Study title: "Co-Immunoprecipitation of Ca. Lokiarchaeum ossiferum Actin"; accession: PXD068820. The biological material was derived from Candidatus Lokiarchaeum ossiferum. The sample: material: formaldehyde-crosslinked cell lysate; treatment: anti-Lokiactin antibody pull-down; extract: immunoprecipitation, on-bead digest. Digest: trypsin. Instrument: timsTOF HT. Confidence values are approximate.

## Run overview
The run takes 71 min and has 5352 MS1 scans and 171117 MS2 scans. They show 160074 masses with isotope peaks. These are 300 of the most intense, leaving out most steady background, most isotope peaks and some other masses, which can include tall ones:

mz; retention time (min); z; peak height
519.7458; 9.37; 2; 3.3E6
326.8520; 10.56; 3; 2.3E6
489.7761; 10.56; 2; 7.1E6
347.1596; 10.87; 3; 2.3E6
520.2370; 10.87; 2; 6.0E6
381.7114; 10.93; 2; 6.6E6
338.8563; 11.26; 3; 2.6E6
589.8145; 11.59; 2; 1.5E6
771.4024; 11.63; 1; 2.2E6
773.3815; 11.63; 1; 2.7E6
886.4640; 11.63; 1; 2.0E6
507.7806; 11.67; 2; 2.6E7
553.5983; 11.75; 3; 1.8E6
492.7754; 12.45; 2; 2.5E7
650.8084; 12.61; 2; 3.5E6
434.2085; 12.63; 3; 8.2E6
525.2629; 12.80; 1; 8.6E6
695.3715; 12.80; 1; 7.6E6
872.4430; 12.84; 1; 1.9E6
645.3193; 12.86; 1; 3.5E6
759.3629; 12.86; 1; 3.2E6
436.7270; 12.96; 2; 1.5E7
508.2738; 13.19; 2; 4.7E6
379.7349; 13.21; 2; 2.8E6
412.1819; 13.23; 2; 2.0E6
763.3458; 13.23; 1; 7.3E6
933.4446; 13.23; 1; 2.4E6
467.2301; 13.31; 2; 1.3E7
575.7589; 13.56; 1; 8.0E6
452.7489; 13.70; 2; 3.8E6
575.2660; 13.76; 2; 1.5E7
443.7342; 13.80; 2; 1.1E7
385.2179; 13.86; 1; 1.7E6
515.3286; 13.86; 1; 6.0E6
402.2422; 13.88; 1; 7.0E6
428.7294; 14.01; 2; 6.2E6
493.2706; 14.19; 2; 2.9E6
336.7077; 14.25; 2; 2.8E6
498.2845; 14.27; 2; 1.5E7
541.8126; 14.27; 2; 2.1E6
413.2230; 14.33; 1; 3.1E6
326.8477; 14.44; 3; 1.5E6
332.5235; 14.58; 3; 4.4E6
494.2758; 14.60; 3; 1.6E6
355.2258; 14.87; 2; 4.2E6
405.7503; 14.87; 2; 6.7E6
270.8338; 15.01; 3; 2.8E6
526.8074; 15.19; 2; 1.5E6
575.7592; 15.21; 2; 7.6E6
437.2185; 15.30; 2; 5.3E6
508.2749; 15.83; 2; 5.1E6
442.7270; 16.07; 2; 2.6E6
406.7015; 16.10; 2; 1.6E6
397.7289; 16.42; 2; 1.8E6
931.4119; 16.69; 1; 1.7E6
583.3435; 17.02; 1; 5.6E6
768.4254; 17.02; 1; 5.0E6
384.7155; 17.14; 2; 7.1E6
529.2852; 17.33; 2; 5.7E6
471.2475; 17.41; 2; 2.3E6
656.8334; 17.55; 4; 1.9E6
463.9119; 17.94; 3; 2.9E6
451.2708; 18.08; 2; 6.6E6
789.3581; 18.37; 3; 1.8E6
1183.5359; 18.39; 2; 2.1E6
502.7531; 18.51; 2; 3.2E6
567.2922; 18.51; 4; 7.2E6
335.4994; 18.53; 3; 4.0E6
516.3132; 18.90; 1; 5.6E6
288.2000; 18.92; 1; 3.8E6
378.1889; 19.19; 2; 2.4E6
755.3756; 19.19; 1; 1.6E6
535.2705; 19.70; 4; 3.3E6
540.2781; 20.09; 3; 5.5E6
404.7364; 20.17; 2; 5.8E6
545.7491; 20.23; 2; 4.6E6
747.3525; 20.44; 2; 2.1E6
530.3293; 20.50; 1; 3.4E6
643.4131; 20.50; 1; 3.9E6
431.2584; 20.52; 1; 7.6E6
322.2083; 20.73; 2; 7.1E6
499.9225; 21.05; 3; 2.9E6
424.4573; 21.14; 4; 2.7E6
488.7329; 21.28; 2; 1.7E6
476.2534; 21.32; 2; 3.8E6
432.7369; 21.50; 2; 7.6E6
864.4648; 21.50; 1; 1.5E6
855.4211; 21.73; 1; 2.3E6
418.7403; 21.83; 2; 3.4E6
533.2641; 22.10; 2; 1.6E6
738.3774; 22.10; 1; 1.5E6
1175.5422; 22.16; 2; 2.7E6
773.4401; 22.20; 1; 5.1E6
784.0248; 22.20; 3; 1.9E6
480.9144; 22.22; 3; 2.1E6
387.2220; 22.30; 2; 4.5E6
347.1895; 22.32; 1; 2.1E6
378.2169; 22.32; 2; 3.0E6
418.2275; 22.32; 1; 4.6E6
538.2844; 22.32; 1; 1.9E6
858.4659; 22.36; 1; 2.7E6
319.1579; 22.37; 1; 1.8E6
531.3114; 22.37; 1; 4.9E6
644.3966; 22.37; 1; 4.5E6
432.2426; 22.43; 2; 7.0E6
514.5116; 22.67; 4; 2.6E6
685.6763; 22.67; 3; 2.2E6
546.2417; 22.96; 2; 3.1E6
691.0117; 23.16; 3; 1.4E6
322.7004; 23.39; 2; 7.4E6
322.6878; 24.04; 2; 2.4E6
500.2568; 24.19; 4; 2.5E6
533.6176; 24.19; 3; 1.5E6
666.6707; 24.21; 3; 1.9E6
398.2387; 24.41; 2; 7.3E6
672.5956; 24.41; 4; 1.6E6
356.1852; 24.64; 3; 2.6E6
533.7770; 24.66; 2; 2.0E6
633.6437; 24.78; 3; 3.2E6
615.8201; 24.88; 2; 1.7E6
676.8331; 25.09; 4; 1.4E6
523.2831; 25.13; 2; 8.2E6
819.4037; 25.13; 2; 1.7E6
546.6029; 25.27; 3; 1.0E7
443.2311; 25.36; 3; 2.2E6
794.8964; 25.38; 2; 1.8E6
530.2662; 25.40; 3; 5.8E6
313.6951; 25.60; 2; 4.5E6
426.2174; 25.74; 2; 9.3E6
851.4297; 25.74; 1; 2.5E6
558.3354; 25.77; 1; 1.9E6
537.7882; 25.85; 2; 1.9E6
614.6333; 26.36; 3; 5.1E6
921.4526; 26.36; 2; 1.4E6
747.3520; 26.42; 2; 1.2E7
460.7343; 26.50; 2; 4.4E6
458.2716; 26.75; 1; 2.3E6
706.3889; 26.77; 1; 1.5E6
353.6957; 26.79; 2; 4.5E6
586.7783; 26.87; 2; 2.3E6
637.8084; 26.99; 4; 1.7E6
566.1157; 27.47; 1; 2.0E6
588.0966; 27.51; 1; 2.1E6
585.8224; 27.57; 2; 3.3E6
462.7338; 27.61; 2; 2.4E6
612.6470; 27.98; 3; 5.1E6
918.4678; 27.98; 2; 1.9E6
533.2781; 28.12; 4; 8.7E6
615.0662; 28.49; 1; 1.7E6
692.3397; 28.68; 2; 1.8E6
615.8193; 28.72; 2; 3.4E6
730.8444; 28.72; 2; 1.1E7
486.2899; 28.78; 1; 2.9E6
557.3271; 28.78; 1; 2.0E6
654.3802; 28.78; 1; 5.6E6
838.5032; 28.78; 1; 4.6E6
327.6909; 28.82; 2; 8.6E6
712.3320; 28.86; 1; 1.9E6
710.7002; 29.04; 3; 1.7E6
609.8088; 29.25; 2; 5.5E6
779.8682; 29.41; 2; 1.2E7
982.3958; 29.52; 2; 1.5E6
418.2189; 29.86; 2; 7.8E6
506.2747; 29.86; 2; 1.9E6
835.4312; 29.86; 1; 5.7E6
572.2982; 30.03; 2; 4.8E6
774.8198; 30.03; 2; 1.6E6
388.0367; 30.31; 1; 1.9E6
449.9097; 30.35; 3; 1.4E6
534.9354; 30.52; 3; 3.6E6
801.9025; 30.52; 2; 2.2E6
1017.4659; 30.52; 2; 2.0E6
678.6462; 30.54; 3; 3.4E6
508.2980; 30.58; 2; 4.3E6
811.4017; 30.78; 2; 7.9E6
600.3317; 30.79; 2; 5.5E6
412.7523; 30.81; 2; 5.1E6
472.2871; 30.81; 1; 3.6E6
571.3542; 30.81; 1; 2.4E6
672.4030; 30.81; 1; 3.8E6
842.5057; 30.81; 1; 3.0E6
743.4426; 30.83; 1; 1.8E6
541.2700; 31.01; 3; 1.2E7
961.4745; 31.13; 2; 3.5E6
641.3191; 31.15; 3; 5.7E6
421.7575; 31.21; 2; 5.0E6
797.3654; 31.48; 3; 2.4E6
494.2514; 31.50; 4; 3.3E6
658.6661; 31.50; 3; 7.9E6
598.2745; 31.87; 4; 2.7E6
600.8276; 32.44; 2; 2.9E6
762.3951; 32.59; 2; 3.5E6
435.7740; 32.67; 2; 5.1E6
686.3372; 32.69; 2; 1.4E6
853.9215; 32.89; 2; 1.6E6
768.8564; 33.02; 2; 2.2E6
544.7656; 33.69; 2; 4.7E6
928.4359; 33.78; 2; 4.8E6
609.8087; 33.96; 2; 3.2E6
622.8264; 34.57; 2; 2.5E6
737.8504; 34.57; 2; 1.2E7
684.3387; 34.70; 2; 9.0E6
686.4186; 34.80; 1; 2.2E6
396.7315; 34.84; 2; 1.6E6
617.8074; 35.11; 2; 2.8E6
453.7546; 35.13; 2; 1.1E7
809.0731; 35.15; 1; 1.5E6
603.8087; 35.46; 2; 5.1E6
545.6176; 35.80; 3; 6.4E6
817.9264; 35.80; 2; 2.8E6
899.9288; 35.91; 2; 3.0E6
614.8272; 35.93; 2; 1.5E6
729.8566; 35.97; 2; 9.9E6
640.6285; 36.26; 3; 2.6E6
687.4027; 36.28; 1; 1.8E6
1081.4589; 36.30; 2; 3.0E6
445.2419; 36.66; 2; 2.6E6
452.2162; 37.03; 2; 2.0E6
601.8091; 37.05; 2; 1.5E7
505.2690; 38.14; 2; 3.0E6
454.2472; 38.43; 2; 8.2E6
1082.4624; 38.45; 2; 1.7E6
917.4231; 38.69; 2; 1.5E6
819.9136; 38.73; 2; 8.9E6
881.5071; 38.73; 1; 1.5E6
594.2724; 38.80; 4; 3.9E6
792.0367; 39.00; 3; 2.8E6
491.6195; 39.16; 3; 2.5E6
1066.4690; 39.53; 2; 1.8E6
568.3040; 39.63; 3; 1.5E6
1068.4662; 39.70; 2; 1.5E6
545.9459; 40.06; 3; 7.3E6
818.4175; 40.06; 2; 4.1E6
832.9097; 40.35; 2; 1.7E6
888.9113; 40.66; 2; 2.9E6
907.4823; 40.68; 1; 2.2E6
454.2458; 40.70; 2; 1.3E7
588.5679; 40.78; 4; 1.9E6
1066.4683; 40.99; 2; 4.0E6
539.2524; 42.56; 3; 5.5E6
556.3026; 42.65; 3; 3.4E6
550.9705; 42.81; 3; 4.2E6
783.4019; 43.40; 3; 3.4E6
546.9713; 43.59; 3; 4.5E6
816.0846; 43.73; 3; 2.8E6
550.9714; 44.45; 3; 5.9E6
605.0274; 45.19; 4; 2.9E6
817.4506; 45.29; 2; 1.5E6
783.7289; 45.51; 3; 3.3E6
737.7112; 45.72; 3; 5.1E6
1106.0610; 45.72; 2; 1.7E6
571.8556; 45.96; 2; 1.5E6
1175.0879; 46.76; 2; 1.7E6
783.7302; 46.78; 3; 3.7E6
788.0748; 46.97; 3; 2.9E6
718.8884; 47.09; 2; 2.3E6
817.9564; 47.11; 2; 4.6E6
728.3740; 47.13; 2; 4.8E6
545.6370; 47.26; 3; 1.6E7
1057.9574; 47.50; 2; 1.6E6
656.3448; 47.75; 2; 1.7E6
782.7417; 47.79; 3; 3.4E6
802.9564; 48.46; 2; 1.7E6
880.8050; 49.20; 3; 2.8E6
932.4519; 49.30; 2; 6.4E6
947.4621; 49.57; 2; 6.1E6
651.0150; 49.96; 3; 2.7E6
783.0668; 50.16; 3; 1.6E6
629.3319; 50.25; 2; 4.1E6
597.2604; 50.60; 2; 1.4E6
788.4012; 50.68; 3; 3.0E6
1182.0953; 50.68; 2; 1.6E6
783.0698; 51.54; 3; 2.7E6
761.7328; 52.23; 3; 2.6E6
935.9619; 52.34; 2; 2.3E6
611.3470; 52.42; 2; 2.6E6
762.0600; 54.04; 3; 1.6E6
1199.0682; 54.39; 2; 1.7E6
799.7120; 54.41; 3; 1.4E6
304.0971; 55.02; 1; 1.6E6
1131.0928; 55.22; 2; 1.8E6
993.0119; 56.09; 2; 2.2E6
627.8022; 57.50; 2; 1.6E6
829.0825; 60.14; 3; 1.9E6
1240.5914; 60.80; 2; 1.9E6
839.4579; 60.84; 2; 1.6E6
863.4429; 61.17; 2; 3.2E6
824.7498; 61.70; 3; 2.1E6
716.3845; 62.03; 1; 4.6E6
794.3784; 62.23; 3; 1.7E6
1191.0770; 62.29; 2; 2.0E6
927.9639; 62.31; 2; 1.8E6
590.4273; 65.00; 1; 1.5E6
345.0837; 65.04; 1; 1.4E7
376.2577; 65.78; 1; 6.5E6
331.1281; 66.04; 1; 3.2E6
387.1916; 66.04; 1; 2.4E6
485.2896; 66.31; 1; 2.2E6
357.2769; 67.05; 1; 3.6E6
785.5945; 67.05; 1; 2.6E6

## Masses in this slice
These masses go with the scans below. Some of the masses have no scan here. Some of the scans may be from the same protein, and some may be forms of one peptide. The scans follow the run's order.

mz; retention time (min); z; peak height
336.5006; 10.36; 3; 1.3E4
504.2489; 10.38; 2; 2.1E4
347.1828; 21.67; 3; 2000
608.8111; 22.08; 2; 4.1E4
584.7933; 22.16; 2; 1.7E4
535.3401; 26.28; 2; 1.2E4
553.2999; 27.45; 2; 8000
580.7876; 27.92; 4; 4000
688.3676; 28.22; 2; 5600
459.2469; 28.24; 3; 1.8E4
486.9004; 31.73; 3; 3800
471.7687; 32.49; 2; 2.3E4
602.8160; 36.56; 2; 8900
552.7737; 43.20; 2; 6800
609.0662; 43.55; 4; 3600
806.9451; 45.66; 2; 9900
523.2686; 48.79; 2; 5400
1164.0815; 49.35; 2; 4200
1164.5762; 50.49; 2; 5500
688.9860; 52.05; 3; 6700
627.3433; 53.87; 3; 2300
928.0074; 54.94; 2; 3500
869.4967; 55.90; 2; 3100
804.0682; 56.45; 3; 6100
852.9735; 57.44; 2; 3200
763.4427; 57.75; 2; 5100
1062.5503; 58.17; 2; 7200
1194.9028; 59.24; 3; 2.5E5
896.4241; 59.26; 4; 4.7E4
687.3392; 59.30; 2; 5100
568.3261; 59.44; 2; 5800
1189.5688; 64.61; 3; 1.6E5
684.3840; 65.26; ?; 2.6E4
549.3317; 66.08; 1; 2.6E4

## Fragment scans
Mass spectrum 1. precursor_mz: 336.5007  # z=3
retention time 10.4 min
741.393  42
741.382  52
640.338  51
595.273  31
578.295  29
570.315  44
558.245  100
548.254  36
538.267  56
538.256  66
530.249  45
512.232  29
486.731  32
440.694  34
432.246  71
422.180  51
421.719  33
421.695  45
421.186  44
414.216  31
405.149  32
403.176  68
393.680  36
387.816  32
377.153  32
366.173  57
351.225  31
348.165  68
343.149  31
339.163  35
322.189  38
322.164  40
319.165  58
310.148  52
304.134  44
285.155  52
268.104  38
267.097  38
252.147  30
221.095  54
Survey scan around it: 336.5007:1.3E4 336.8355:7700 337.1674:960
Leading candidate: EHTAHLDGK, 99%
Protein: peptidylprolyl isomerase (NEF87_002066, A0ABY6HTA6)
Annotation: b(5)-H2O = 558.245, y(4) = 432.246, y(3) = 319.165, y(5)²⁺ = 285.155, y(6) = 640.338, b(4)-H2O = 421.186, y(7) = 741.393, int(AHL) = 322.189, b(7)-H2O²⁺ = 393.680

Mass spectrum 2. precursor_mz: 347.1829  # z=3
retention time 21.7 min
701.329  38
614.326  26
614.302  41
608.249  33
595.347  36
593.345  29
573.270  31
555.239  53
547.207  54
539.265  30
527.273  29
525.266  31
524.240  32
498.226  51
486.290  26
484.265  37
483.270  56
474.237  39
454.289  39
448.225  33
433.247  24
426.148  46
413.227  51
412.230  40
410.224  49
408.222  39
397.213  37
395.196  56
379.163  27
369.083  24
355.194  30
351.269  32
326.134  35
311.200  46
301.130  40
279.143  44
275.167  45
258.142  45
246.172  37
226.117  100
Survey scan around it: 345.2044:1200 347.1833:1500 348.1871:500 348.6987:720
Leading candidate: PGALSMAHAGK, 99%
Protein: peptidylprolyl isomerase (NEF87_002066, A0ABY6HTA6)
Annotation: b(3) = 226.117, y(4)-NH3 = 395.196, y(5) = 483.270, y(3) = 275.167, y(3)-NH3 = 258.142, y(6) = 614.302, y(4) = 412.230, b(5)-H2O = 408.222, y(7) = 701.329, b(6)-H2O = 539.265

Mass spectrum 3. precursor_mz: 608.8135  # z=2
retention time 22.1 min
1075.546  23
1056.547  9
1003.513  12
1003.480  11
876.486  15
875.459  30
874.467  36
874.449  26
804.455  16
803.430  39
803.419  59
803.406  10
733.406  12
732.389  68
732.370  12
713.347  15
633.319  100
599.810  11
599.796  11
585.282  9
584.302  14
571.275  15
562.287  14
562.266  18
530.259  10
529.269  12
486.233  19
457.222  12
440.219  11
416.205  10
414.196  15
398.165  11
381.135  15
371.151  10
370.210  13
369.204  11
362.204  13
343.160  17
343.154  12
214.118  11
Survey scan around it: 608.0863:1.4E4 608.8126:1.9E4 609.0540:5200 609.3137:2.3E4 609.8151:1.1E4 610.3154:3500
Leading candidate: AAAEAAVAEAQSK, 99%
Protein: Uncharacterized protein (NEF87_002620, A0ABY6HS47)
Annotation: y(6) = 633.319, y(7) = 732.389, y(8) = 803.430, y(9) = 874.467, b(4) = 343.160, b(5) = 414.196, y(5) = 562.287, b(7) = 584.302, y(3) = 362.204, y(11)-NH3²⁺ = 529.269, y(10) = 1003.513, b(3) = 214.118, parent-H2O²⁺ = 599.810, y(11)-H2O = 1056.547

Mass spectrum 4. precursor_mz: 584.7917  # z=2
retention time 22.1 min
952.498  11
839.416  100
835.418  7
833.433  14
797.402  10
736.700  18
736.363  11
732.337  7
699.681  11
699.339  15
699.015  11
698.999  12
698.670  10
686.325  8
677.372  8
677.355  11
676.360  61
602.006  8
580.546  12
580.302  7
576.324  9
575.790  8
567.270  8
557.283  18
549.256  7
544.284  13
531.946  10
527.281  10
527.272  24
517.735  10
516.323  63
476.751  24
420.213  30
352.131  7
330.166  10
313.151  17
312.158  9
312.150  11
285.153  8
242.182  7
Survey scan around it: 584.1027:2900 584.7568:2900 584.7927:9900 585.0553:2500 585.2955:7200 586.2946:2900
Leading candidate: DTIYC[+57.0215]GVGRK, 99%
Protein: UDP-N-acetyl-D-mannosamine dehydrogenase (NEF87_004315, A0ABY6HWZ4)
Annotation: y(7) = 839.416, y(5) = 516.323, y(6) = 676.360, y(7)²⁺ = 420.213, y(8)²⁺ = 476.751, y(8) = 952.498, b(3) = 330.166, y(9)²⁺ = 527.281, b(3)-H2O = 312.158, parent-H2O²⁺ = 575.790

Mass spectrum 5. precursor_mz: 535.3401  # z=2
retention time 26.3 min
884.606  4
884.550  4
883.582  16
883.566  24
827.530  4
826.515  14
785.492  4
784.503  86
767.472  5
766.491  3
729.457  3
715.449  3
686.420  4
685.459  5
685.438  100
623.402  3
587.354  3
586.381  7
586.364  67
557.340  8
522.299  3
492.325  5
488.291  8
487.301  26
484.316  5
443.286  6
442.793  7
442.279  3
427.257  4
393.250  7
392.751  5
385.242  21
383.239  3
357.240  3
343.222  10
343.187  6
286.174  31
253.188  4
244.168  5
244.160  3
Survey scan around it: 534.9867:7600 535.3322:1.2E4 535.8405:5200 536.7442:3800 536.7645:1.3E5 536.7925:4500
Leading candidate: SVVVVVSRPK, 99%
Protein: Uncharacterized protein (NEF87_003302, A0ABY6HXE3)
Annotation: y(6) = 685.438, y(7) = 784.503, y(5) = 586.364, b(3) = 286.174, y(4) = 487.301, y(8) = 883.566, b(4) = 385.242, b(8) = 826.515, y(6)²⁺ = 343.222, y(7)²⁺ = 392.751, b(5) = 484.316, y(2) = 244.168, y(7)-NH3 = 767.472, y(3)-NH3 = 383.239, int(VVSR) = 442.279, y(7)-H2O = 766.491

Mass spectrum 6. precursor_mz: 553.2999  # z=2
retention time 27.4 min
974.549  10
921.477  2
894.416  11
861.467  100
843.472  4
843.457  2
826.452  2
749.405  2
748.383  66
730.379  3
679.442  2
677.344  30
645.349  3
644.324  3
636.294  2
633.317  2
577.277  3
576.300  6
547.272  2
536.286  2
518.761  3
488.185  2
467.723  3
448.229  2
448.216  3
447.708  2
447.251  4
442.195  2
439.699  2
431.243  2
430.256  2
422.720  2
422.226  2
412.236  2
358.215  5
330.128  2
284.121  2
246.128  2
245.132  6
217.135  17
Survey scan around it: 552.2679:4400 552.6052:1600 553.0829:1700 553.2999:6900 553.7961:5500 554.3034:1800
Leading candidate: MIIATEQTAK, 99%
Protein: VWFA domain-containing protein (NEF87_002797, A0ABY6HUH9)
Annotation: y(8) = 861.467, y(7) = 748.383, y(6) = 677.344, a(2) = 217.135, y(9) = 974.549, y(5) = 576.300, b(2) = 245.132, b(3) = 358.215, y(4) = 447.251, y(7)-H2O = 730.379, y(8)²⁺ = 431.243, y(8)-H2O = 843.457, y(8)-H2O²⁺ = 422.226, y(8)-NH3²⁺ = 422.720

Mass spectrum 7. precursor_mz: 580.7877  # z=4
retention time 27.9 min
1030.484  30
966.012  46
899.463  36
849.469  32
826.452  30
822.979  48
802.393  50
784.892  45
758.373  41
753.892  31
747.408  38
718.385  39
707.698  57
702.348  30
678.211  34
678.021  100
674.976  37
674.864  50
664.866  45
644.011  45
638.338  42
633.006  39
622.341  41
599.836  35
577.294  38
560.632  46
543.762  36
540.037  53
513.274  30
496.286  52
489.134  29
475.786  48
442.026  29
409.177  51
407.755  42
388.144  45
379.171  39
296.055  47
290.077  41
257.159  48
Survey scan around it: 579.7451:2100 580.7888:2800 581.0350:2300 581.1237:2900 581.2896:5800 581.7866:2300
Leading candidate: C[+57.0215]ETDGNPLIHKPGALSM[+15.9949]AHAGK, 60%; else something else, 40%
Protein: peptidylprolyl isomerase (NEF87_002066, A0ABY6HTA6), if the peptide is right
Annotation: b(15)²⁺ = 802.393, y(3)-H2O = 257.159, y(19)³⁺ = 644.011, b(2) = 290.077, y(18)-NH3²⁺ = 899.463

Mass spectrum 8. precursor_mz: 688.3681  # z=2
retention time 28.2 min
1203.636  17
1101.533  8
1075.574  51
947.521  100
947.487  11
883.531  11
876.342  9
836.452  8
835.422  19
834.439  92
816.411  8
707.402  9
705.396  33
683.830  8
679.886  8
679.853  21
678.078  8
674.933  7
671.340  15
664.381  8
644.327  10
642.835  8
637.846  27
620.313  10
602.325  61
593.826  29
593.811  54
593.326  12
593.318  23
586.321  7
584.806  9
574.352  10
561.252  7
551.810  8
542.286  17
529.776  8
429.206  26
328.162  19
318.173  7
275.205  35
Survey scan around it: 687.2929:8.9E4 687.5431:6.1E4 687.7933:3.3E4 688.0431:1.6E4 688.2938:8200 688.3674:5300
Leading candidate: TAQQIEMDAIKK, 99%
Protein: Iron-sulfur cluster carrier protein (NEF87_003277, A0ABY6HVV8)
Annotation: y(8) = 947.521, y(7) = 834.439, y(10)²⁺ = 602.325, y(10)-NH3²⁺ = 593.811, y(9) = 1075.574, y(2) = 275.205, y(6) = 705.396, y(11)²⁺ = 637.846, b(4) = 429.206, y(10)-H2O²⁺ = 593.318, parent-NH3²⁺ = 679.853, int(AQQ) = 328.162, b(5) = 542.286, y(10) = 1203.636, b(6) = 671.340, y(5) = 574.352, b(10) = 1101.533, y(9)-NH3²⁺ = 529.776

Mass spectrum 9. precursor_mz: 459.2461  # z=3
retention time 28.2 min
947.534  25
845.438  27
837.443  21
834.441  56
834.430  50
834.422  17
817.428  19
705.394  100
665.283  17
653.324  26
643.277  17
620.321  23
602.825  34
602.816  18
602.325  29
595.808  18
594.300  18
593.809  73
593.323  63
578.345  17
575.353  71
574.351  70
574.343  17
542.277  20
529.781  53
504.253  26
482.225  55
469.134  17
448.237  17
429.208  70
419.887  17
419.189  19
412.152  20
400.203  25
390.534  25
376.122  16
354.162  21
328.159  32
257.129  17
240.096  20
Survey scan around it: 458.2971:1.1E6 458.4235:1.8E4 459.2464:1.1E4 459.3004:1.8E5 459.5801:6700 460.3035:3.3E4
Same neutral mass as scan 8, in a different charge state and at about the same time. Recurring here: scan 8's b(4), y(5), y(6), y(7), y(8) and y(10)²⁺.
Leading candidate: TAQQIEMDAIKK, 90%
Protein: Iron-sulfur cluster carrier protein (NEF87_003277, A0ABY6HVV8)
Annotation: y(6) = 705.394, y(10)-NH3²⁺ = 593.809, b(4) = 429.208, y(5) = 574.351, y(10)-H2O²⁺ = 593.323, y(7) = 834.441, y(9)-NH3²⁺ = 529.781, y(10)²⁺ isotope = 602.825, int(AQQ) = 328.159, y(10)²⁺ = 602.325, b(6)-H2O = 653.324, y(8) = 947.534, y(7)-NH3 = 817.428

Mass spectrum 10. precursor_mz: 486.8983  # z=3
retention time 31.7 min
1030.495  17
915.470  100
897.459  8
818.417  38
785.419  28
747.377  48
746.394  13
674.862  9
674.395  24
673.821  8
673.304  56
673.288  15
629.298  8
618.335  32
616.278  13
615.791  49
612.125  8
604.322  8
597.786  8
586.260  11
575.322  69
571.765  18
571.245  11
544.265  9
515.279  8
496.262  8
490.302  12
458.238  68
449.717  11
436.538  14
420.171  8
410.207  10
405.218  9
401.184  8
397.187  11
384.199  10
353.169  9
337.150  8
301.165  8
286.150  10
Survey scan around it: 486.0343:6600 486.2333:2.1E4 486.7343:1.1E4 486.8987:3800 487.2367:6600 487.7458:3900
Leading candidate: LDAEDPAEEWRK, 99%
Protein: Aminopeptidase (NEF87_000897, A0ABY6HM77)
Annotation: y(7) = 915.470, y(7)²⁺ = 458.238, y(11)²⁺ = 673.304, y(10)²⁺ = 615.791, y(5) = 747.377, y(6) = 818.417, y(4) = 618.335, y(9)-NH3²⁺ = 571.765, y(8) = 1030.495, y(7)-H2O = 897.459

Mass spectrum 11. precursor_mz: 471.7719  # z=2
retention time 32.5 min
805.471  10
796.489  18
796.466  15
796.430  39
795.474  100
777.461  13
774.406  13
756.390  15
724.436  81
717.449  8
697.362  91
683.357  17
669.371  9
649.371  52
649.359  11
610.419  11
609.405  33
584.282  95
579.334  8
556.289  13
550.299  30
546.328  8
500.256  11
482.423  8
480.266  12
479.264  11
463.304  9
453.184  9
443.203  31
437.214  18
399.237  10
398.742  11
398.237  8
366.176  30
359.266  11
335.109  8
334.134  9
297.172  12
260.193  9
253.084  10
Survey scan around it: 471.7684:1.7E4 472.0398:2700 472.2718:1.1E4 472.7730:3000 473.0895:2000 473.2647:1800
Leading candidate: FADHLLVK, 99%
Protein: Histidinol-phosphate aminotransferase (NEF87_004361, A0ABY6HZS0)
Annotation: y(7) = 795.474, b(5) = 584.282, b(6) = 697.362, y(6) = 724.436, b(7) = 796.430, y(5) = 609.405, int(DHL) = 366.176, int(ADHL) = 437.214, y(7)-H2O = 777.461, y(3) = 359.266, int(HLLV) = 463.304, b(3) = 334.134, a(6) = 669.371, b(4)-H2O = 453.184, y(7)²⁺ = 398.237

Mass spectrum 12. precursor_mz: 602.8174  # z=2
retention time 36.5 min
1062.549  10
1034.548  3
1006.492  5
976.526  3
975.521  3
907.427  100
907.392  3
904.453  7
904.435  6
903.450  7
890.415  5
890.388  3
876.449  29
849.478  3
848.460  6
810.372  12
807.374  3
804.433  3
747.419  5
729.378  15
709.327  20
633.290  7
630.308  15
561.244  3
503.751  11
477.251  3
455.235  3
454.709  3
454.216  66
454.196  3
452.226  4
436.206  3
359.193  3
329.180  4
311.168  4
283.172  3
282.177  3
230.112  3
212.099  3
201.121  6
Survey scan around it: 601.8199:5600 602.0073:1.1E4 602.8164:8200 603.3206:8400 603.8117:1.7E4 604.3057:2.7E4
Leading candidate: AASVFVDGVDPK, 99%
Protein: Aldo/keto reductase (NEF87_003129, A0ABY6HWL0)
Annotation: y(8) = 876.449, y(7) = 729.378, y(6) = 630.308, y(10) = 1062.549, b(4)-H2O = 311.168, b(4) = 329.180, b(3) = 230.112, y(9) isotope = 976.526, y(9) = 975.521, y(3) = 359.193

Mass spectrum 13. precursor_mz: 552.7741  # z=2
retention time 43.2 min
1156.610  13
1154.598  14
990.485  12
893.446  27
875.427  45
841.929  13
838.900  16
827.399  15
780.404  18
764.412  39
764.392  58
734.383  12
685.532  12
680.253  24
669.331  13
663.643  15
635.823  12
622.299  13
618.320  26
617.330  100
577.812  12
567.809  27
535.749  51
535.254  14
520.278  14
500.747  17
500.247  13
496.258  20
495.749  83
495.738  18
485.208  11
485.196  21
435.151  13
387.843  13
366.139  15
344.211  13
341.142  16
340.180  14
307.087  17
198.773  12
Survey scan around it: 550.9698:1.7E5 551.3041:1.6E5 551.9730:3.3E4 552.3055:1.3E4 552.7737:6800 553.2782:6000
Leading candidate: NPEFPELMK, 99%
Protein: Aminopeptidase (NEF87_000897, A0ABY6HM77)
Annotation: y(5) = 617.330, y(8)²⁺ = 495.749, y(6) = 764.392, y(7)-H2O = 875.427, y(7) = 893.446, b(3) = 341.142, b(7) = 827.399, y(4) = 520.278, y(8) = 990.485

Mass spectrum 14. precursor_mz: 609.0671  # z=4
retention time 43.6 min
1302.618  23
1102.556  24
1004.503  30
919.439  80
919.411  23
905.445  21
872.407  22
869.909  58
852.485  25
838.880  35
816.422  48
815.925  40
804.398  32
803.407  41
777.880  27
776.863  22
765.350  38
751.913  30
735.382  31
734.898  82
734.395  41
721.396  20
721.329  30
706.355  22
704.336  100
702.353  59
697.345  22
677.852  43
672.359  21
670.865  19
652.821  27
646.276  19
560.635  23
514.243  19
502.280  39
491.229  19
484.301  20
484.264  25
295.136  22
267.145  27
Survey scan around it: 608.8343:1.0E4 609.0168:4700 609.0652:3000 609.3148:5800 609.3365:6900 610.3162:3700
Leading candidate: SRLP[+15.9949]GIVAEGRSDLYVSDAFHK, 25%; else something else, 75%
Protein: Antithrombin-III (SERPINC1, P41361, Bos taurus), a common contaminant, if the peptide is right
Annotation: y(6) = 704.336, b(15)²⁺ isotope = 816.422, b(13)²⁺ = 677.852, y(7) = 803.407, b(14)²⁺ = 734.395, b(15)²⁺ = 815.925, y(4) = 502.280, y(2)-NH3 = 267.145, y(4)-H2O = 484.264

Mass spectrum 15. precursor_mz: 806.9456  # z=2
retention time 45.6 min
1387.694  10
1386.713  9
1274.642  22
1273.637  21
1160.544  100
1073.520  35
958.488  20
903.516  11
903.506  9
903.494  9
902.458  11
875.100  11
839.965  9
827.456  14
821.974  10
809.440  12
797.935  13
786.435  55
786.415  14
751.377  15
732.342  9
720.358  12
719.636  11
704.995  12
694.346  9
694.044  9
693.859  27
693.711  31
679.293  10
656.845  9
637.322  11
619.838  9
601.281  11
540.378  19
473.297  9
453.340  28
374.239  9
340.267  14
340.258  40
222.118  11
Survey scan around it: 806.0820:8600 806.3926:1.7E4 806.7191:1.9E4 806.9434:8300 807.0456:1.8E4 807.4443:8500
Leading candidate: IILISDGDPTDVQVK, 99%
Protein: VWFA domain-containing protein (NEF87_002797, A0ABY6HUH9)
Annotation: y(11) = 1160.544, y(7) = 786.435, b(3) = 340.258, y(10) = 1073.520, b(4) = 453.340, y(13)²⁺ = 693.859, y(12) isotope = 1274.642, y(12) = 1273.637, y(9) = 958.488, b(5) = 540.378, b(8) = 827.456, parent-H2O²⁺ = 797.935, b(8)-H2O = 809.440, y(12)²⁺ = 637.322, y(13) = 1386.713, y(3) = 374.239

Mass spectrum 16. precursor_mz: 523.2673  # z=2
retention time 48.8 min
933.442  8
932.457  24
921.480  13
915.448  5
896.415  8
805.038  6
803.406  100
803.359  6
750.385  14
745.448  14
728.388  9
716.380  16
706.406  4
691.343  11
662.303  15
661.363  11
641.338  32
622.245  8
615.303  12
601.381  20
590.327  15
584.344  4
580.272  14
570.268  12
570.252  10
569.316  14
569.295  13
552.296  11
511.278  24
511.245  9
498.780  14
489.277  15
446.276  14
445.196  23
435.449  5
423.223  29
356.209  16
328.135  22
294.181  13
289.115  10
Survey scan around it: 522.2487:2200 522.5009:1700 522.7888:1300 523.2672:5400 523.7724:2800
Leading candidate: IESFQFFK, 98%
Protein: Histidinol-phosphate aminotransferase (NEF87_004361, A0ABY6HZS0)
Annotation: y(6) = 803.406, y(7) = 932.457, y(5) = 716.380, y(4) = 569.316, y(2) = 294.181

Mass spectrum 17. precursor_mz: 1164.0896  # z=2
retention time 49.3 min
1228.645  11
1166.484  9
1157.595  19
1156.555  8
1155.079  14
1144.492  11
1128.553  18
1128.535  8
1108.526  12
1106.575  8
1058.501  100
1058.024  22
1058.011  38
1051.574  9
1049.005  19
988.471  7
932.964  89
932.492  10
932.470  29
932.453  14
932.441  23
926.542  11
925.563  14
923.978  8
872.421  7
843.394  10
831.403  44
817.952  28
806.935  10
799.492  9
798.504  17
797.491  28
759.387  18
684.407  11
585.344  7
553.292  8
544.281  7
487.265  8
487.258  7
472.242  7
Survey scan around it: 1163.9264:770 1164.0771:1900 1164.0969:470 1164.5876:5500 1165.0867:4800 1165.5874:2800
Leading candidate: VIPQFVIQGGC[+57.0215]PNGTGTGGPGWK, 90%
Protein: peptidylprolyl isomerase (NEF87_002066, A0ABY6HTA6)
Annotation: y(21)²⁺ = 1058.011, b(7) = 797.491, y(21)-H2O²⁺ = 1049.005, y(8) = 759.387, b(8) = 925.563, parent-H2O²⁺ = 1155.079, b(6) = 684.407, y(9)-NH3 = 843.394, y(4) = 487.265, y(12) = 1128.535, b(5) = 585.344, y(5) = 544.281

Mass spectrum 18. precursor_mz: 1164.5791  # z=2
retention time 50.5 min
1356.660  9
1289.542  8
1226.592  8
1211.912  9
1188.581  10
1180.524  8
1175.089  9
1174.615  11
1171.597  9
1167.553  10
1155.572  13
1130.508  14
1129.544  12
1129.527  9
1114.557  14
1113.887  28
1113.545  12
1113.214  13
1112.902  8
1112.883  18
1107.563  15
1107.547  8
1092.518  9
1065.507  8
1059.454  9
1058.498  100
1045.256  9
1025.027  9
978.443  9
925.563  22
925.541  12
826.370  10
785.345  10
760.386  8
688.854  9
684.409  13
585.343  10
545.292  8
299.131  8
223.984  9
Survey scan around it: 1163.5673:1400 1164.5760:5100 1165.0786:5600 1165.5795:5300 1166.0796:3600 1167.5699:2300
Relative to scan 17, the neutral mass is about 0.98 Da heavier. The peaks in common include scan 17's b(5), b(6) and b(8). Shifted by that mass, divided by the ion's charge: that scan's y(12) to 1129.527, y(21)²⁺ to 1058.498.
Leading candidate: VIPQFVIQGGC[+57.0215]PN[+0.9840]GTGTGGPGWK, 55%; else something else, 45%
Protein: peptidylprolyl isomerase (NEF87_002066, A0ABY6HTA6), if the peptide is right
Annotation: y(21)²⁺ = 1058.498, b(6) = 684.409, parent-H2O²⁺ = 1155.572, b(8) = 925.541, b(5) = 585.343, y(12) = 1129.527, y(13) = 1289.542

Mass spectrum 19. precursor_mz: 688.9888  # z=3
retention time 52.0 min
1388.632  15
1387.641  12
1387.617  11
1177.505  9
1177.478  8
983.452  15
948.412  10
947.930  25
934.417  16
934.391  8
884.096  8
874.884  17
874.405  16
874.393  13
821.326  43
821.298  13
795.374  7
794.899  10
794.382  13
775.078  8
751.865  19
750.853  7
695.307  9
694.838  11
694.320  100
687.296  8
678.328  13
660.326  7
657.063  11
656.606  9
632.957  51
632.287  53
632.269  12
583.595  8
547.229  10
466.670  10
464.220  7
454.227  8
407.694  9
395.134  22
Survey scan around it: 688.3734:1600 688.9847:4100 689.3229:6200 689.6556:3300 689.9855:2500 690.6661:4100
Leading candidate: VAFC[+57.0215]SIPIDQIDDC[+57.0215]FHK, 99%
Protein: Histidinol-phosphate aminotransferase (NEF87_004361, A0ABY6HZS0)
Annotation: y(11)²⁺ = 694.320, y(15)³⁺ = 632.287, y(6) = 821.326, y(15)²⁺ = 947.930, y(7) = 934.417, y(16)²⁺ = 983.452, y(13)²⁺ = 794.382, y(14)²⁺ = 874.393, b(6) = 678.328, y(11) = 1387.641, b(5)-H2O = 547.229, y(9) = 1177.505, y(12)²⁺ = 750.853, b(6)-H2O = 660.326

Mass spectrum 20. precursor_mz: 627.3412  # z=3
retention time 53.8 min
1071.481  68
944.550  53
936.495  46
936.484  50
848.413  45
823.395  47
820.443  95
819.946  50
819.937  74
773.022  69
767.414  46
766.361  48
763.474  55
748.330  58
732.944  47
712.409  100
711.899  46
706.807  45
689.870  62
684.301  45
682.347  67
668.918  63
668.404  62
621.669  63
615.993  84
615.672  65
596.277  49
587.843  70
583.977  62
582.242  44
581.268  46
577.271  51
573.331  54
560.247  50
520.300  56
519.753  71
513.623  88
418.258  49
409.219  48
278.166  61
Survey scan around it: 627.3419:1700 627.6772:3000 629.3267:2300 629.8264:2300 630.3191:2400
Leading candidate: LQTDHLDIYLLHALSK, 99%
Protein: Aldo/keto reductase (NEF87_003129, A0ABY6HWL0)
Annotation: y(14)²⁺ isotope = 820.443, parent-NH3³⁺ = 621.669, y(6) = 668.404, y(5)²⁺ = 278.166, y(7)-H2O = 763.474, y(8) = 944.550, b(5)-H2O = 577.271, y(14)²⁺ = 819.946, b(8) = 936.484, y(4) = 418.258, int(HALS) = 409.219, b(7) = 823.395, y(12)²⁺ = 711.899, b(13)²⁺ = 767.414

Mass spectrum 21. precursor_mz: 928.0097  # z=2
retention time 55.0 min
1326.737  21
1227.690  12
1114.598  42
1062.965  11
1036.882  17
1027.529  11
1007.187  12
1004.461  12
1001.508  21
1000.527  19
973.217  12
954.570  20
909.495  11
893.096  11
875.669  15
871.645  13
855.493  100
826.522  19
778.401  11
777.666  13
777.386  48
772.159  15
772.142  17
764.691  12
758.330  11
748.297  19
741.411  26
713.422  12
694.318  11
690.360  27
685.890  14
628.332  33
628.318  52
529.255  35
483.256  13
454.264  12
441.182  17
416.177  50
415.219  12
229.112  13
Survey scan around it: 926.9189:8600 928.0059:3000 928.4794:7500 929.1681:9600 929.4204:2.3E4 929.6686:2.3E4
Leading candidate: NSDVIVIC[+57.0215]VPTPVSINK, 90%
Protein: UDP-N-acetyl-D-mannosamine dehydrogenase (NEF87_004315, A0ABY6HWZ4)
Annotation: y(8) = 855.493, b(4) = 416.177, y(10) = 1114.598, b(5) = 529.255, b(6) = 628.332, b(7) = 741.411, y(12) = 1326.737, y(9) = 954.570, b(9) = 1000.527, a(7) = 713.422, y(11) = 1227.690, int(SDVI) = 415.219

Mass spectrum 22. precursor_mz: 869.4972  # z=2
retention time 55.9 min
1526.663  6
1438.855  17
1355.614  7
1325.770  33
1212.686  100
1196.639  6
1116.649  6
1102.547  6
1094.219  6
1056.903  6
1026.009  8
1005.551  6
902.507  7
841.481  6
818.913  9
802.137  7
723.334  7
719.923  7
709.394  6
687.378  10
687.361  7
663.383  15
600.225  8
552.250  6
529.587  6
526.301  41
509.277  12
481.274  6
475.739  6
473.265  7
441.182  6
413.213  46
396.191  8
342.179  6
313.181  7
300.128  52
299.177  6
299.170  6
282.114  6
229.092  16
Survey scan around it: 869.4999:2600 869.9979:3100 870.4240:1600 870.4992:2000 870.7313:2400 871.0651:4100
Leading candidate: NNAILPTLTLINSPEK, 90%
Protein: Uncharacterized protein (NEF87_003302, A0ABY6HXE3)
Annotation: y(11) = 1212.686, b(3) = 300.128, b(4) = 413.213, b(5) = 526.301, y(12) = 1325.770, y(13) = 1438.855, b(2) = 229.092, y(12)²⁺ = 663.383, b(5)-NH3 = 509.277, b(4)-NH3 = 396.191, y(13)²⁺ = 719.923, y(6) = 687.361, b(3)-H2O = 282.114, int(NAI) = 299.170

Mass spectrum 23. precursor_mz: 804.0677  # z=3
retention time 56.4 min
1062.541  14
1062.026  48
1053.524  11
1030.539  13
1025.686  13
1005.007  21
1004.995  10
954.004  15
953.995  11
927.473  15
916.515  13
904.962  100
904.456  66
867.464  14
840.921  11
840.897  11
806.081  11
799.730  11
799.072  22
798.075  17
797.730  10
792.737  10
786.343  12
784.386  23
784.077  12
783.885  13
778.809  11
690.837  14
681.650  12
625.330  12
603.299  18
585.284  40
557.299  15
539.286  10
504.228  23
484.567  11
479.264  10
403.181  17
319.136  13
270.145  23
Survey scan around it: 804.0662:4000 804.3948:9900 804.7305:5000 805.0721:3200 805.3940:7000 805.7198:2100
Leading candidate: SSIDTVGALGEHNVYLMYEIAK, 90%
Protein: VWFA domain-containing protein (NEF87_002797, A0ABY6HUH9)
Annotation: y(16)²⁺ isotope = 904.962, y(16)²⁺ = 904.456, y(19)²⁺ = 1062.026, b(6)-H2O = 585.284, b(3)-H2O = 270.145, b(5) = 504.228, y(13)²⁺ isotope = 784.386, b(6) = 603.299, b(4) = 403.181, parent-H2O³⁺ = 798.075, b(14)²⁺ = 690.837, y(7) = 867.464, y(13)²⁺ = 783.885, y(19)-NH3²⁺ = 1053.524, y(17)²⁺ = 953.995

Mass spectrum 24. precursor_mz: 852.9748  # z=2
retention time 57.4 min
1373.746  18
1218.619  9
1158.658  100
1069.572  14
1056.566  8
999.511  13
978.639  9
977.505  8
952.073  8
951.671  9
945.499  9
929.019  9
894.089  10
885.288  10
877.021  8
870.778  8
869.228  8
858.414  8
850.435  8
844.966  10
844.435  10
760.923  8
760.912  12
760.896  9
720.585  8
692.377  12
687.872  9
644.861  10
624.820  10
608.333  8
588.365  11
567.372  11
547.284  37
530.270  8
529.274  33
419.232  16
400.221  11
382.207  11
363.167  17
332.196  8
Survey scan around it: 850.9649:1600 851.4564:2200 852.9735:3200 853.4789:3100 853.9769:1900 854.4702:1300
Leading candidate: IAFSQPTMQLTGILGK, 90%
Protein: VWFA domain-containing protein (NEF87_002797, A0ABY6HUH9)
Annotation: y(11) = 1158.658, b(5) = 547.284, b(5)-H2O = 529.274, y(13) = 1373.746, int(FSQ) = 363.167, b(4) = 419.232, y(14)²⁺ = 760.912, int(QLTG) = 400.221, y(6) = 588.365, b(11) = 1218.619, b(8)-H2O = 858.414, b(3) = 332.196, b(5)-NH3 = 530.270

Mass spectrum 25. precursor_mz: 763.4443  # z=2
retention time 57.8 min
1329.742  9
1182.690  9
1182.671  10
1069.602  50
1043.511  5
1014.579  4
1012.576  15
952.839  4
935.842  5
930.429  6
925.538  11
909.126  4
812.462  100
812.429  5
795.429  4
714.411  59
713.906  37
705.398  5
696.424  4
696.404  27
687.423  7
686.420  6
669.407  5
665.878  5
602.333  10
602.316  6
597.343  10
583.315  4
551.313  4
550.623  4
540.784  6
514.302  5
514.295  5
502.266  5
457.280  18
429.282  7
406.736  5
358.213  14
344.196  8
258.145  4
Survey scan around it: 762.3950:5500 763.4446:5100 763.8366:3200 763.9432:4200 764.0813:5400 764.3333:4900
Leading candidate: VPFLGSIPIEQGIR, 99%
Protein: Iron-sulfur cluster carrier protein (NEF87_003277, A0ABY6HVV8)
Annotation: y(7) = 812.462, b(7) = 714.411, y(10) = 1069.602, y(13)²⁺ = 713.906, b(7)-H2O = 696.404, b(4) = 457.280, y(9) = 1012.576, int(PFL) = 358.213, y(8) = 925.538, y(5) = 602.333, y(11) = 1182.690, y(12) = 1329.742, b(3) = 344.196, a(4) = 429.282, a(7) = 686.420, int(PFLGS) = 502.266, y(13)-NH3²⁺ = 705.398, b(5) = 514.302, y(7)²⁺ = 406.736, b(6)-H2O = 583.315, y(7)-NH3 = 795.429, int(LGS) = 258.145

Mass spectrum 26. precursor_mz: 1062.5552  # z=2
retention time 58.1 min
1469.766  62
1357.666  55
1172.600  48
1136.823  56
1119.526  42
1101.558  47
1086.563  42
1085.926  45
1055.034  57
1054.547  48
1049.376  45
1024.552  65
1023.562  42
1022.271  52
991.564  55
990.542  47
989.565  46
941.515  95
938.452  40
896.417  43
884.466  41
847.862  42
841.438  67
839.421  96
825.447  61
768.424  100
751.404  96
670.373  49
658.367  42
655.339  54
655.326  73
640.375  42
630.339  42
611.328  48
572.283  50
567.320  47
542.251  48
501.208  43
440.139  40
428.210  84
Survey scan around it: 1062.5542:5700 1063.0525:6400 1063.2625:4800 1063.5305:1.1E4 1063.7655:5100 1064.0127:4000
Leading candidate: IENANILGEFAIGTNYGVTK, 99%
Protein: Aminopeptidase (NEF87_000897, A0ABY6HM77)
Annotation: b(7) = 768.424, y(8) = 839.421, b(7)-NH3 = 751.404, b(4) = 428.210, y(14) = 1469.766, b(8) = 825.447, b(6) = 655.339, b(5) = 542.251, b(11) = 1172.600, b(10) = 1101.558, y(5) = 567.320, y(10) = 1023.562, y(17)²⁺ = 884.466

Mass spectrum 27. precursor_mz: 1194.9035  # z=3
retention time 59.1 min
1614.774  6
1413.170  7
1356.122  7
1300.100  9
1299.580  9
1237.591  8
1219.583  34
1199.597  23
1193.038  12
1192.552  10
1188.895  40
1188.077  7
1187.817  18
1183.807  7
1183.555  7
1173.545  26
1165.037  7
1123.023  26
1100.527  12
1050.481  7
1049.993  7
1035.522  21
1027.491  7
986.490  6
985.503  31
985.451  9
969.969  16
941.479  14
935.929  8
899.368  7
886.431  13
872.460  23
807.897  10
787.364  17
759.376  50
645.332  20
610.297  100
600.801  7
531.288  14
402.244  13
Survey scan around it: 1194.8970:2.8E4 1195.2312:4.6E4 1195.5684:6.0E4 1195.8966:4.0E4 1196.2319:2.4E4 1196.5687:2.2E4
Leading candidate: TPEVTC[+57.0215]VVVDVSQDDPEVQFTW[+15.9949]YINNEQVR, 40%; else something else, 60%
Annotation: y(9)-H2O²⁺ = 610.297, y(6) = 759.376, parent-H2O³⁺ = 1188.895, y(9)-H2O = 1219.583, b(9) = 985.503, b(11) = 1199.597, y(7) = 872.460, y(8) = 1035.522, y(5) = 645.332, b(7) = 787.364, y(15)²⁺ = 969.969, y(4) = 531.288, b(8) = 886.431, y(3) = 402.244, b(10) = 1100.527, y(19)²⁺ = 1192.552, y(21)²⁺ = 1299.580, y(9) = 1237.591, y(16)²⁺ = 1027.491

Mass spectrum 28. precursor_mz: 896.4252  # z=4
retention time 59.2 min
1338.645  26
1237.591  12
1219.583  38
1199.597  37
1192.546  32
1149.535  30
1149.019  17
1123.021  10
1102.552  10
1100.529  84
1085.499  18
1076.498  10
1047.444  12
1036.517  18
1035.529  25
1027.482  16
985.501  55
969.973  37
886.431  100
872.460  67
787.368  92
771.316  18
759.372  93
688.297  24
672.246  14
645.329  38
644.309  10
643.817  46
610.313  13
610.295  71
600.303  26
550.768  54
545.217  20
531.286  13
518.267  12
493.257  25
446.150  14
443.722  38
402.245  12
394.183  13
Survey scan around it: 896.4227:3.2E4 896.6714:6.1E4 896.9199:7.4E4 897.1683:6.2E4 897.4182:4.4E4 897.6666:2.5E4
Leading candidate: TPEVTC[+57.0215]VVVDVSQDDPEVQFTW[+15.9949]YINNEQVR, 70%; else PTEVTC[+57.0215]VVVDVSQDDPEVQFTW[+15.9949]YINNEQVR, 15%
The peaks leave doubt about the order of one residue pair.
Annotation (best match): b(8) = 886.431, y(6) = 759.372, b(7) = 787.368, b(10) = 1100.529, y(9)-H2O²⁺ = 610.295, y(7) = 872.460, b(9) = 985.501, y(9)-H2O = 1219.583, y(5) = 645.329, y(15)²⁺ = 969.973, b(11) = 1199.597, y(19)²⁺ = 1192.546, y(10) = 1338.645, y(8) = 1035.529, b(6) = 688.297, y(18)²⁺ = 1149.019, y(16)²⁺ = 1027.482, int(SQDD) = 446.150, y(4) = 531.286, y(3) = 402.245, y(8)²⁺ = 518.267, y(9) = 1237.591, y(17)-NH3²⁺ = 1076.498

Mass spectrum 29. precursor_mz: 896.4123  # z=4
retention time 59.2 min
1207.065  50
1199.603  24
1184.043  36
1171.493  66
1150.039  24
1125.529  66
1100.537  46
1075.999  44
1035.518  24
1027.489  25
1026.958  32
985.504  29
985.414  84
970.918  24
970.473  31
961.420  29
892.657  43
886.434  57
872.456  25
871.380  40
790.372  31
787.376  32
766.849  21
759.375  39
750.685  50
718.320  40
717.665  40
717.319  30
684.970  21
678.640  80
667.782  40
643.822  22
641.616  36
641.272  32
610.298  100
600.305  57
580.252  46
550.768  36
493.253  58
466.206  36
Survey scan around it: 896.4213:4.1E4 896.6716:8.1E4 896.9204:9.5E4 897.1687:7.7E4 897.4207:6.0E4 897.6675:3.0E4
Leading candidate: TPEVTC[+57.0215]VVVDVSQDDPEVQFTW[+15.9949]YINNEQVR, 25%; else TPEVTC[+57.0215]VVVDVSQDDP[+15.9949]EVQFTWYINNEQVR, 10%; else something else, 65%
The doubt is over which residue is modified.
Annotation (best match): y(9)-H2O²⁺ = 610.298, b(8) = 886.434, b(10) = 1100.537, y(17)-H2O²⁺ = 1075.999, y(6) = 759.375, y(19)-NH3²⁺ = 1184.043, b(7) = 787.376, b(9) = 985.504, y(7) = 872.456, y(16)²⁺ = 1027.489, b(11) = 1199.603, y(8) = 1035.518

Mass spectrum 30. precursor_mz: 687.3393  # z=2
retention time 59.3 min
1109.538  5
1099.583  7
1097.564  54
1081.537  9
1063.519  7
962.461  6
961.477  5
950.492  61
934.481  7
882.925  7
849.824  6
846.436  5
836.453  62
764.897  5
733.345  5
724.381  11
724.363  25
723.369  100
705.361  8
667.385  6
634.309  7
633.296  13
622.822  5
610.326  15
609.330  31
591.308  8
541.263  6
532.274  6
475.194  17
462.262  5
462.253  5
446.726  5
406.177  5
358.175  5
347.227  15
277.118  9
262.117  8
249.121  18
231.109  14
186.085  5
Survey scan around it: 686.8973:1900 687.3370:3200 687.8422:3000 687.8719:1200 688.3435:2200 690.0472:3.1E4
Leading candidate: EFFNLNFDSLK, 99%
Protein: UDP-N-acetyl-D-mannosamine dehydrogenase (NEF87_004315, A0ABY6HWZ4)
Annotation: y(6) = 723.369, y(7) = 836.453, y(8) = 950.492, y(9) = 1097.564, y(5) = 609.330, a(2) = 249.121, y(3) = 347.227, b(5)-H2O = 633.296, b(2) = 277.118, y(6)-H2O = 705.361, y(5)-H2O = 591.308, int(FN) = 262.117, y(4) = 462.253, b(3)-H2O = 406.177, y(10)²⁺ = 622.822

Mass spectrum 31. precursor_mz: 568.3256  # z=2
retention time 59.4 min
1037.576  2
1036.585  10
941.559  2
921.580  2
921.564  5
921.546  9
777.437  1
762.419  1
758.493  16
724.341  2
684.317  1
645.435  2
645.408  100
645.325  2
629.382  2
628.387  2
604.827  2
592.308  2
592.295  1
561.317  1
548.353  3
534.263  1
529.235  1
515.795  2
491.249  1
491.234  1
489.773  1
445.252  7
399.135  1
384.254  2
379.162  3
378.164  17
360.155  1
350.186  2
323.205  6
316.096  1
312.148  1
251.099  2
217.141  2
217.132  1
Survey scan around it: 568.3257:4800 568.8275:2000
Leading candidate: VDYIPFLIR, 99%
Protein: UDP-N-acetyl-D-mannosamine dehydrogenase (NEF87_004315, A0ABY6HWZ4)
Annotation: y(5) = 645.408, b(3) = 378.164, y(6) = 758.493, y(8) = 1036.585, y(5)²⁺ = 323.205, y(7) = 921.564, y(4) = 548.353, y(3)-NH3 = 384.254, y(5)-NH3 = 628.387, b(3)-H2O = 360.155, b(4) = 491.249

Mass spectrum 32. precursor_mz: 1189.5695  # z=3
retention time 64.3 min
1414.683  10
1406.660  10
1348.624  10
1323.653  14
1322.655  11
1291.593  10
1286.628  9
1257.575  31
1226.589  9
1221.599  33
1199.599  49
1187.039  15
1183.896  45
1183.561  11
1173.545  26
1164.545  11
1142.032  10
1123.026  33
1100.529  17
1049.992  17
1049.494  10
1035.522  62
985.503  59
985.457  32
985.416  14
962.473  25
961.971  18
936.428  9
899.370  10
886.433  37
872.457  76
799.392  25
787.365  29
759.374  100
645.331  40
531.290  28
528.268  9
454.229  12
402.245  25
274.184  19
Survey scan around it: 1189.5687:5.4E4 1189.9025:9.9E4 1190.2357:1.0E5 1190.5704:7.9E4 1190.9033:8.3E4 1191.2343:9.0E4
Leading candidate: TPEVTC[+57.0215]VVVDVSQDDPEVQFTWYINNEQVR, 95%
Annotation: y(6) = 759.374, y(7) = 872.457, y(8) = 1035.522, b(9) = 985.503, b(11) = 1199.599, parent-NH3³⁺ = 1183.896, y(5) = 645.331, b(8) = 886.433, y(9) = 1221.599, b(7) = 787.365, y(4) = 531.290, y(15)²⁺ isotope = 962.473, y(12)²⁺ = 799.392, y(3) = 402.245, y(2) = 274.184, y(15)²⁺ = 961.971, b(10) = 1100.529, y(10) isotope = 1323.653, int(PEVQ) = 454.229, y(10) = 1322.655, parent-H2O³⁺ = 1183.561, b(13) = 1414.683, y(21)²⁺ = 1291.593, b(12) = 1286.628, b(5) = 528.268

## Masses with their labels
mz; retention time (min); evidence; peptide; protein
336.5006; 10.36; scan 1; EHTAHLDGK; peptidylprolyl isomerase (A0ABY6HTA6)
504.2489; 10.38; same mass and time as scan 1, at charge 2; EHTAHLDGK; peptidylprolyl isomerase (A0ABY6HTA6)
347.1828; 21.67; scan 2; PGALSMAHAGK; peptidylprolyl isomerase (A0ABY6HTA6)
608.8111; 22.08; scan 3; AAAEAAVAEAQSK; Uncharacterized protein (A0ABY6HS47)
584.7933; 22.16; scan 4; DTIYC[+57.0215]GVGRK; UDP-N-acetyl-D-mannosamine dehydrogenase (A0ABY6HWZ4)
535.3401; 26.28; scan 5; SVVVVVSRPK; Uncharacterized protein (A0ABY6HXE3)
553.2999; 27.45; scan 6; MIIATEQTAK; VWFA domain-containing protein (A0ABY6HUH9)
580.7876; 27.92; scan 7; C[+57.0215]ETDGNPLIHKPGALSM[+15.9949]AHAGK (uncertain); peptidylprolyl isomerase (A0ABY6HTA6), if the peptide is right
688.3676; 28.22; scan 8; TAQQIEMDAIKK; Iron-sulfur cluster carrier protein (A0ABY6HVV8)
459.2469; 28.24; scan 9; TAQQIEMDAIKK; Iron-sulfur cluster carrier protein (A0ABY6HVV8)
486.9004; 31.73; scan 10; LDAEDPAEEWRK; Aminopeptidase (A0ABY6HM77)
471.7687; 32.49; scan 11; FADHLLVK; Histidinol-phosphate aminotransferase (A0ABY6HZS0)
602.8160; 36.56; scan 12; AASVFVDGVDPK; Aldo/keto reductase (A0ABY6HWL0)
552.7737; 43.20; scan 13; NPEFPELMK; Aminopeptidase (A0ABY6HM77)
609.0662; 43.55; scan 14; SRLP[+15.9949]GIVAEGRSDLYVSDAFHK (only a guess); SERPINC1 of Bos taurus, a contaminant, if the peptide is right
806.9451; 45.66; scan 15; IILISDGDPTDVQVK; VWFA domain-containing protein (A0ABY6HUH9)
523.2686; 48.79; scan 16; IESFQFFK; Histidinol-phosphate aminotransferase (A0ABY6HZS0)
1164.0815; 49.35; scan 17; VIPQFVIQGGC[+57.0215]PNGTGTGGPGWK; peptidylprolyl isomerase (A0ABY6HTA6)
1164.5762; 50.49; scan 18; VIPQFVIQGGC[+57.0215]PN[+0.9840]GTGTGGPGWK (uncertain); peptidylprolyl isomerase (A0ABY6HTA6), if the peptide is right
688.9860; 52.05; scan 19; VAFC[+57.0215]SIPIDQIDDC[+57.0215]FHK; Histidinol-phosphate aminotransferase (A0ABY6HZS0)
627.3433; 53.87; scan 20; LQTDHLDIYLLHALSK; Aldo/keto reductase (A0ABY6HWL0)
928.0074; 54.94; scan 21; NSDVIVIC[+57.0215]VPTPVSINK; UDP-N-acetyl-D-mannosamine dehydrogenase (A0ABY6HWZ4)
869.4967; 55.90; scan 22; NNAILPTLTLINSPEK; Uncharacterized protein (A0ABY6HXE3)
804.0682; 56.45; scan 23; SSIDTVGALGEHNVYLMYEIAK; VWFA domain-containing protein (A0ABY6HUH9)
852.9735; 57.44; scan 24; IAFSQPTMQLTGILGK; VWFA domain-containing protein (A0ABY6HUH9)
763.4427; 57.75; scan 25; VPFLGSIPIEQGIR; Iron-sulfur cluster carrier protein (A0ABY6HVV8)
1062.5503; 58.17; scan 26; IENANILGEFAIGTNYGVTK; Aminopeptidase (A0ABY6HM77)
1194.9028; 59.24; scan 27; TPEVTC[+57.0215]VVVDVSQDDPEVQFTW[+15.9949]YINNEQVR (only a guess); -
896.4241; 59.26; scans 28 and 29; TPEVTC[+57.0215]VVVDVSQDDPEVQFTW[+15.9949]YINNEQVR (uncertain); -
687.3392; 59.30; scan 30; EFFNLNFDSLK; UDP-N-acetyl-D-mannosamine dehydrogenase (A0ABY6HWZ4)
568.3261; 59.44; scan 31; VDYIPFLIR; UDP-N-acetyl-D-mannosamine dehydrogenase (A0ABY6HWZ4)
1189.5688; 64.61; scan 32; TPEVTC[+57.0215]VVVDVSQDDPEVQFTWYINNEQVR; -
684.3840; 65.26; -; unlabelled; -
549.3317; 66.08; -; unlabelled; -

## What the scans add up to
- Scans 1, 2 and 17: 3 peptides of peptidylprolyl isomerase (NEF87_002066, A0ABY6HTA6). These scans cover residues 48-70, 84-94 and 108-116 of its 146 residues. Scans 7 and 18 may belong here too.
- Scans 4, 21, 30 and 31: 4 peptides of UDP-N-acetyl-D-mannosamine dehydrogenase (NEF87_004315, A0ABY6HWZ4). These scans cover residues 90-106, 291-299, 404-414 and 438-447 of its 451 residues.
- Scans 5 and 22: 2 peptides of Uncharacterized protein (NEF87_003302, A0ABY6HXE3). These scans cover residues 118-133 and 136-145 of its 232 residues.
- Scans 6, 15, 23 and 24: 4 peptides of VWFA domain-containing protein (NEF87_002797, A0ABY6HUH9). These scans cover residues 146-160, 184-205 and 224-249 of its 384 residues.
- Scans 8, 9 and 25: 2 peptides of Iron-sulfur cluster carrier protein (NEF87_003277, A0ABY6HVV8). These scans cover residues 23-34 and 246-259 of its 293 residues.
- Scans 10, 13 and 26: 3 peptides of Aminopeptidase (NEF87_000897, A0ABY6HM77). These scans cover residues 116-124, 168-179 and 285-304 of its 369 residues.
- Scans 11, 16 and 19: 3 peptides of Histidinol-phosphate aminotransferase (NEF87_004361, A0ABY6HZS0). These scans cover residues 172-179, 404-411 and 431-447 of its 456 residues.
- Scans 12 and 20: 2 peptides of Aldo/keto reductase (NEF87_003129, A0ABY6HWL0). These scans cover residues 107-122 and 379-390 of its 393 residues.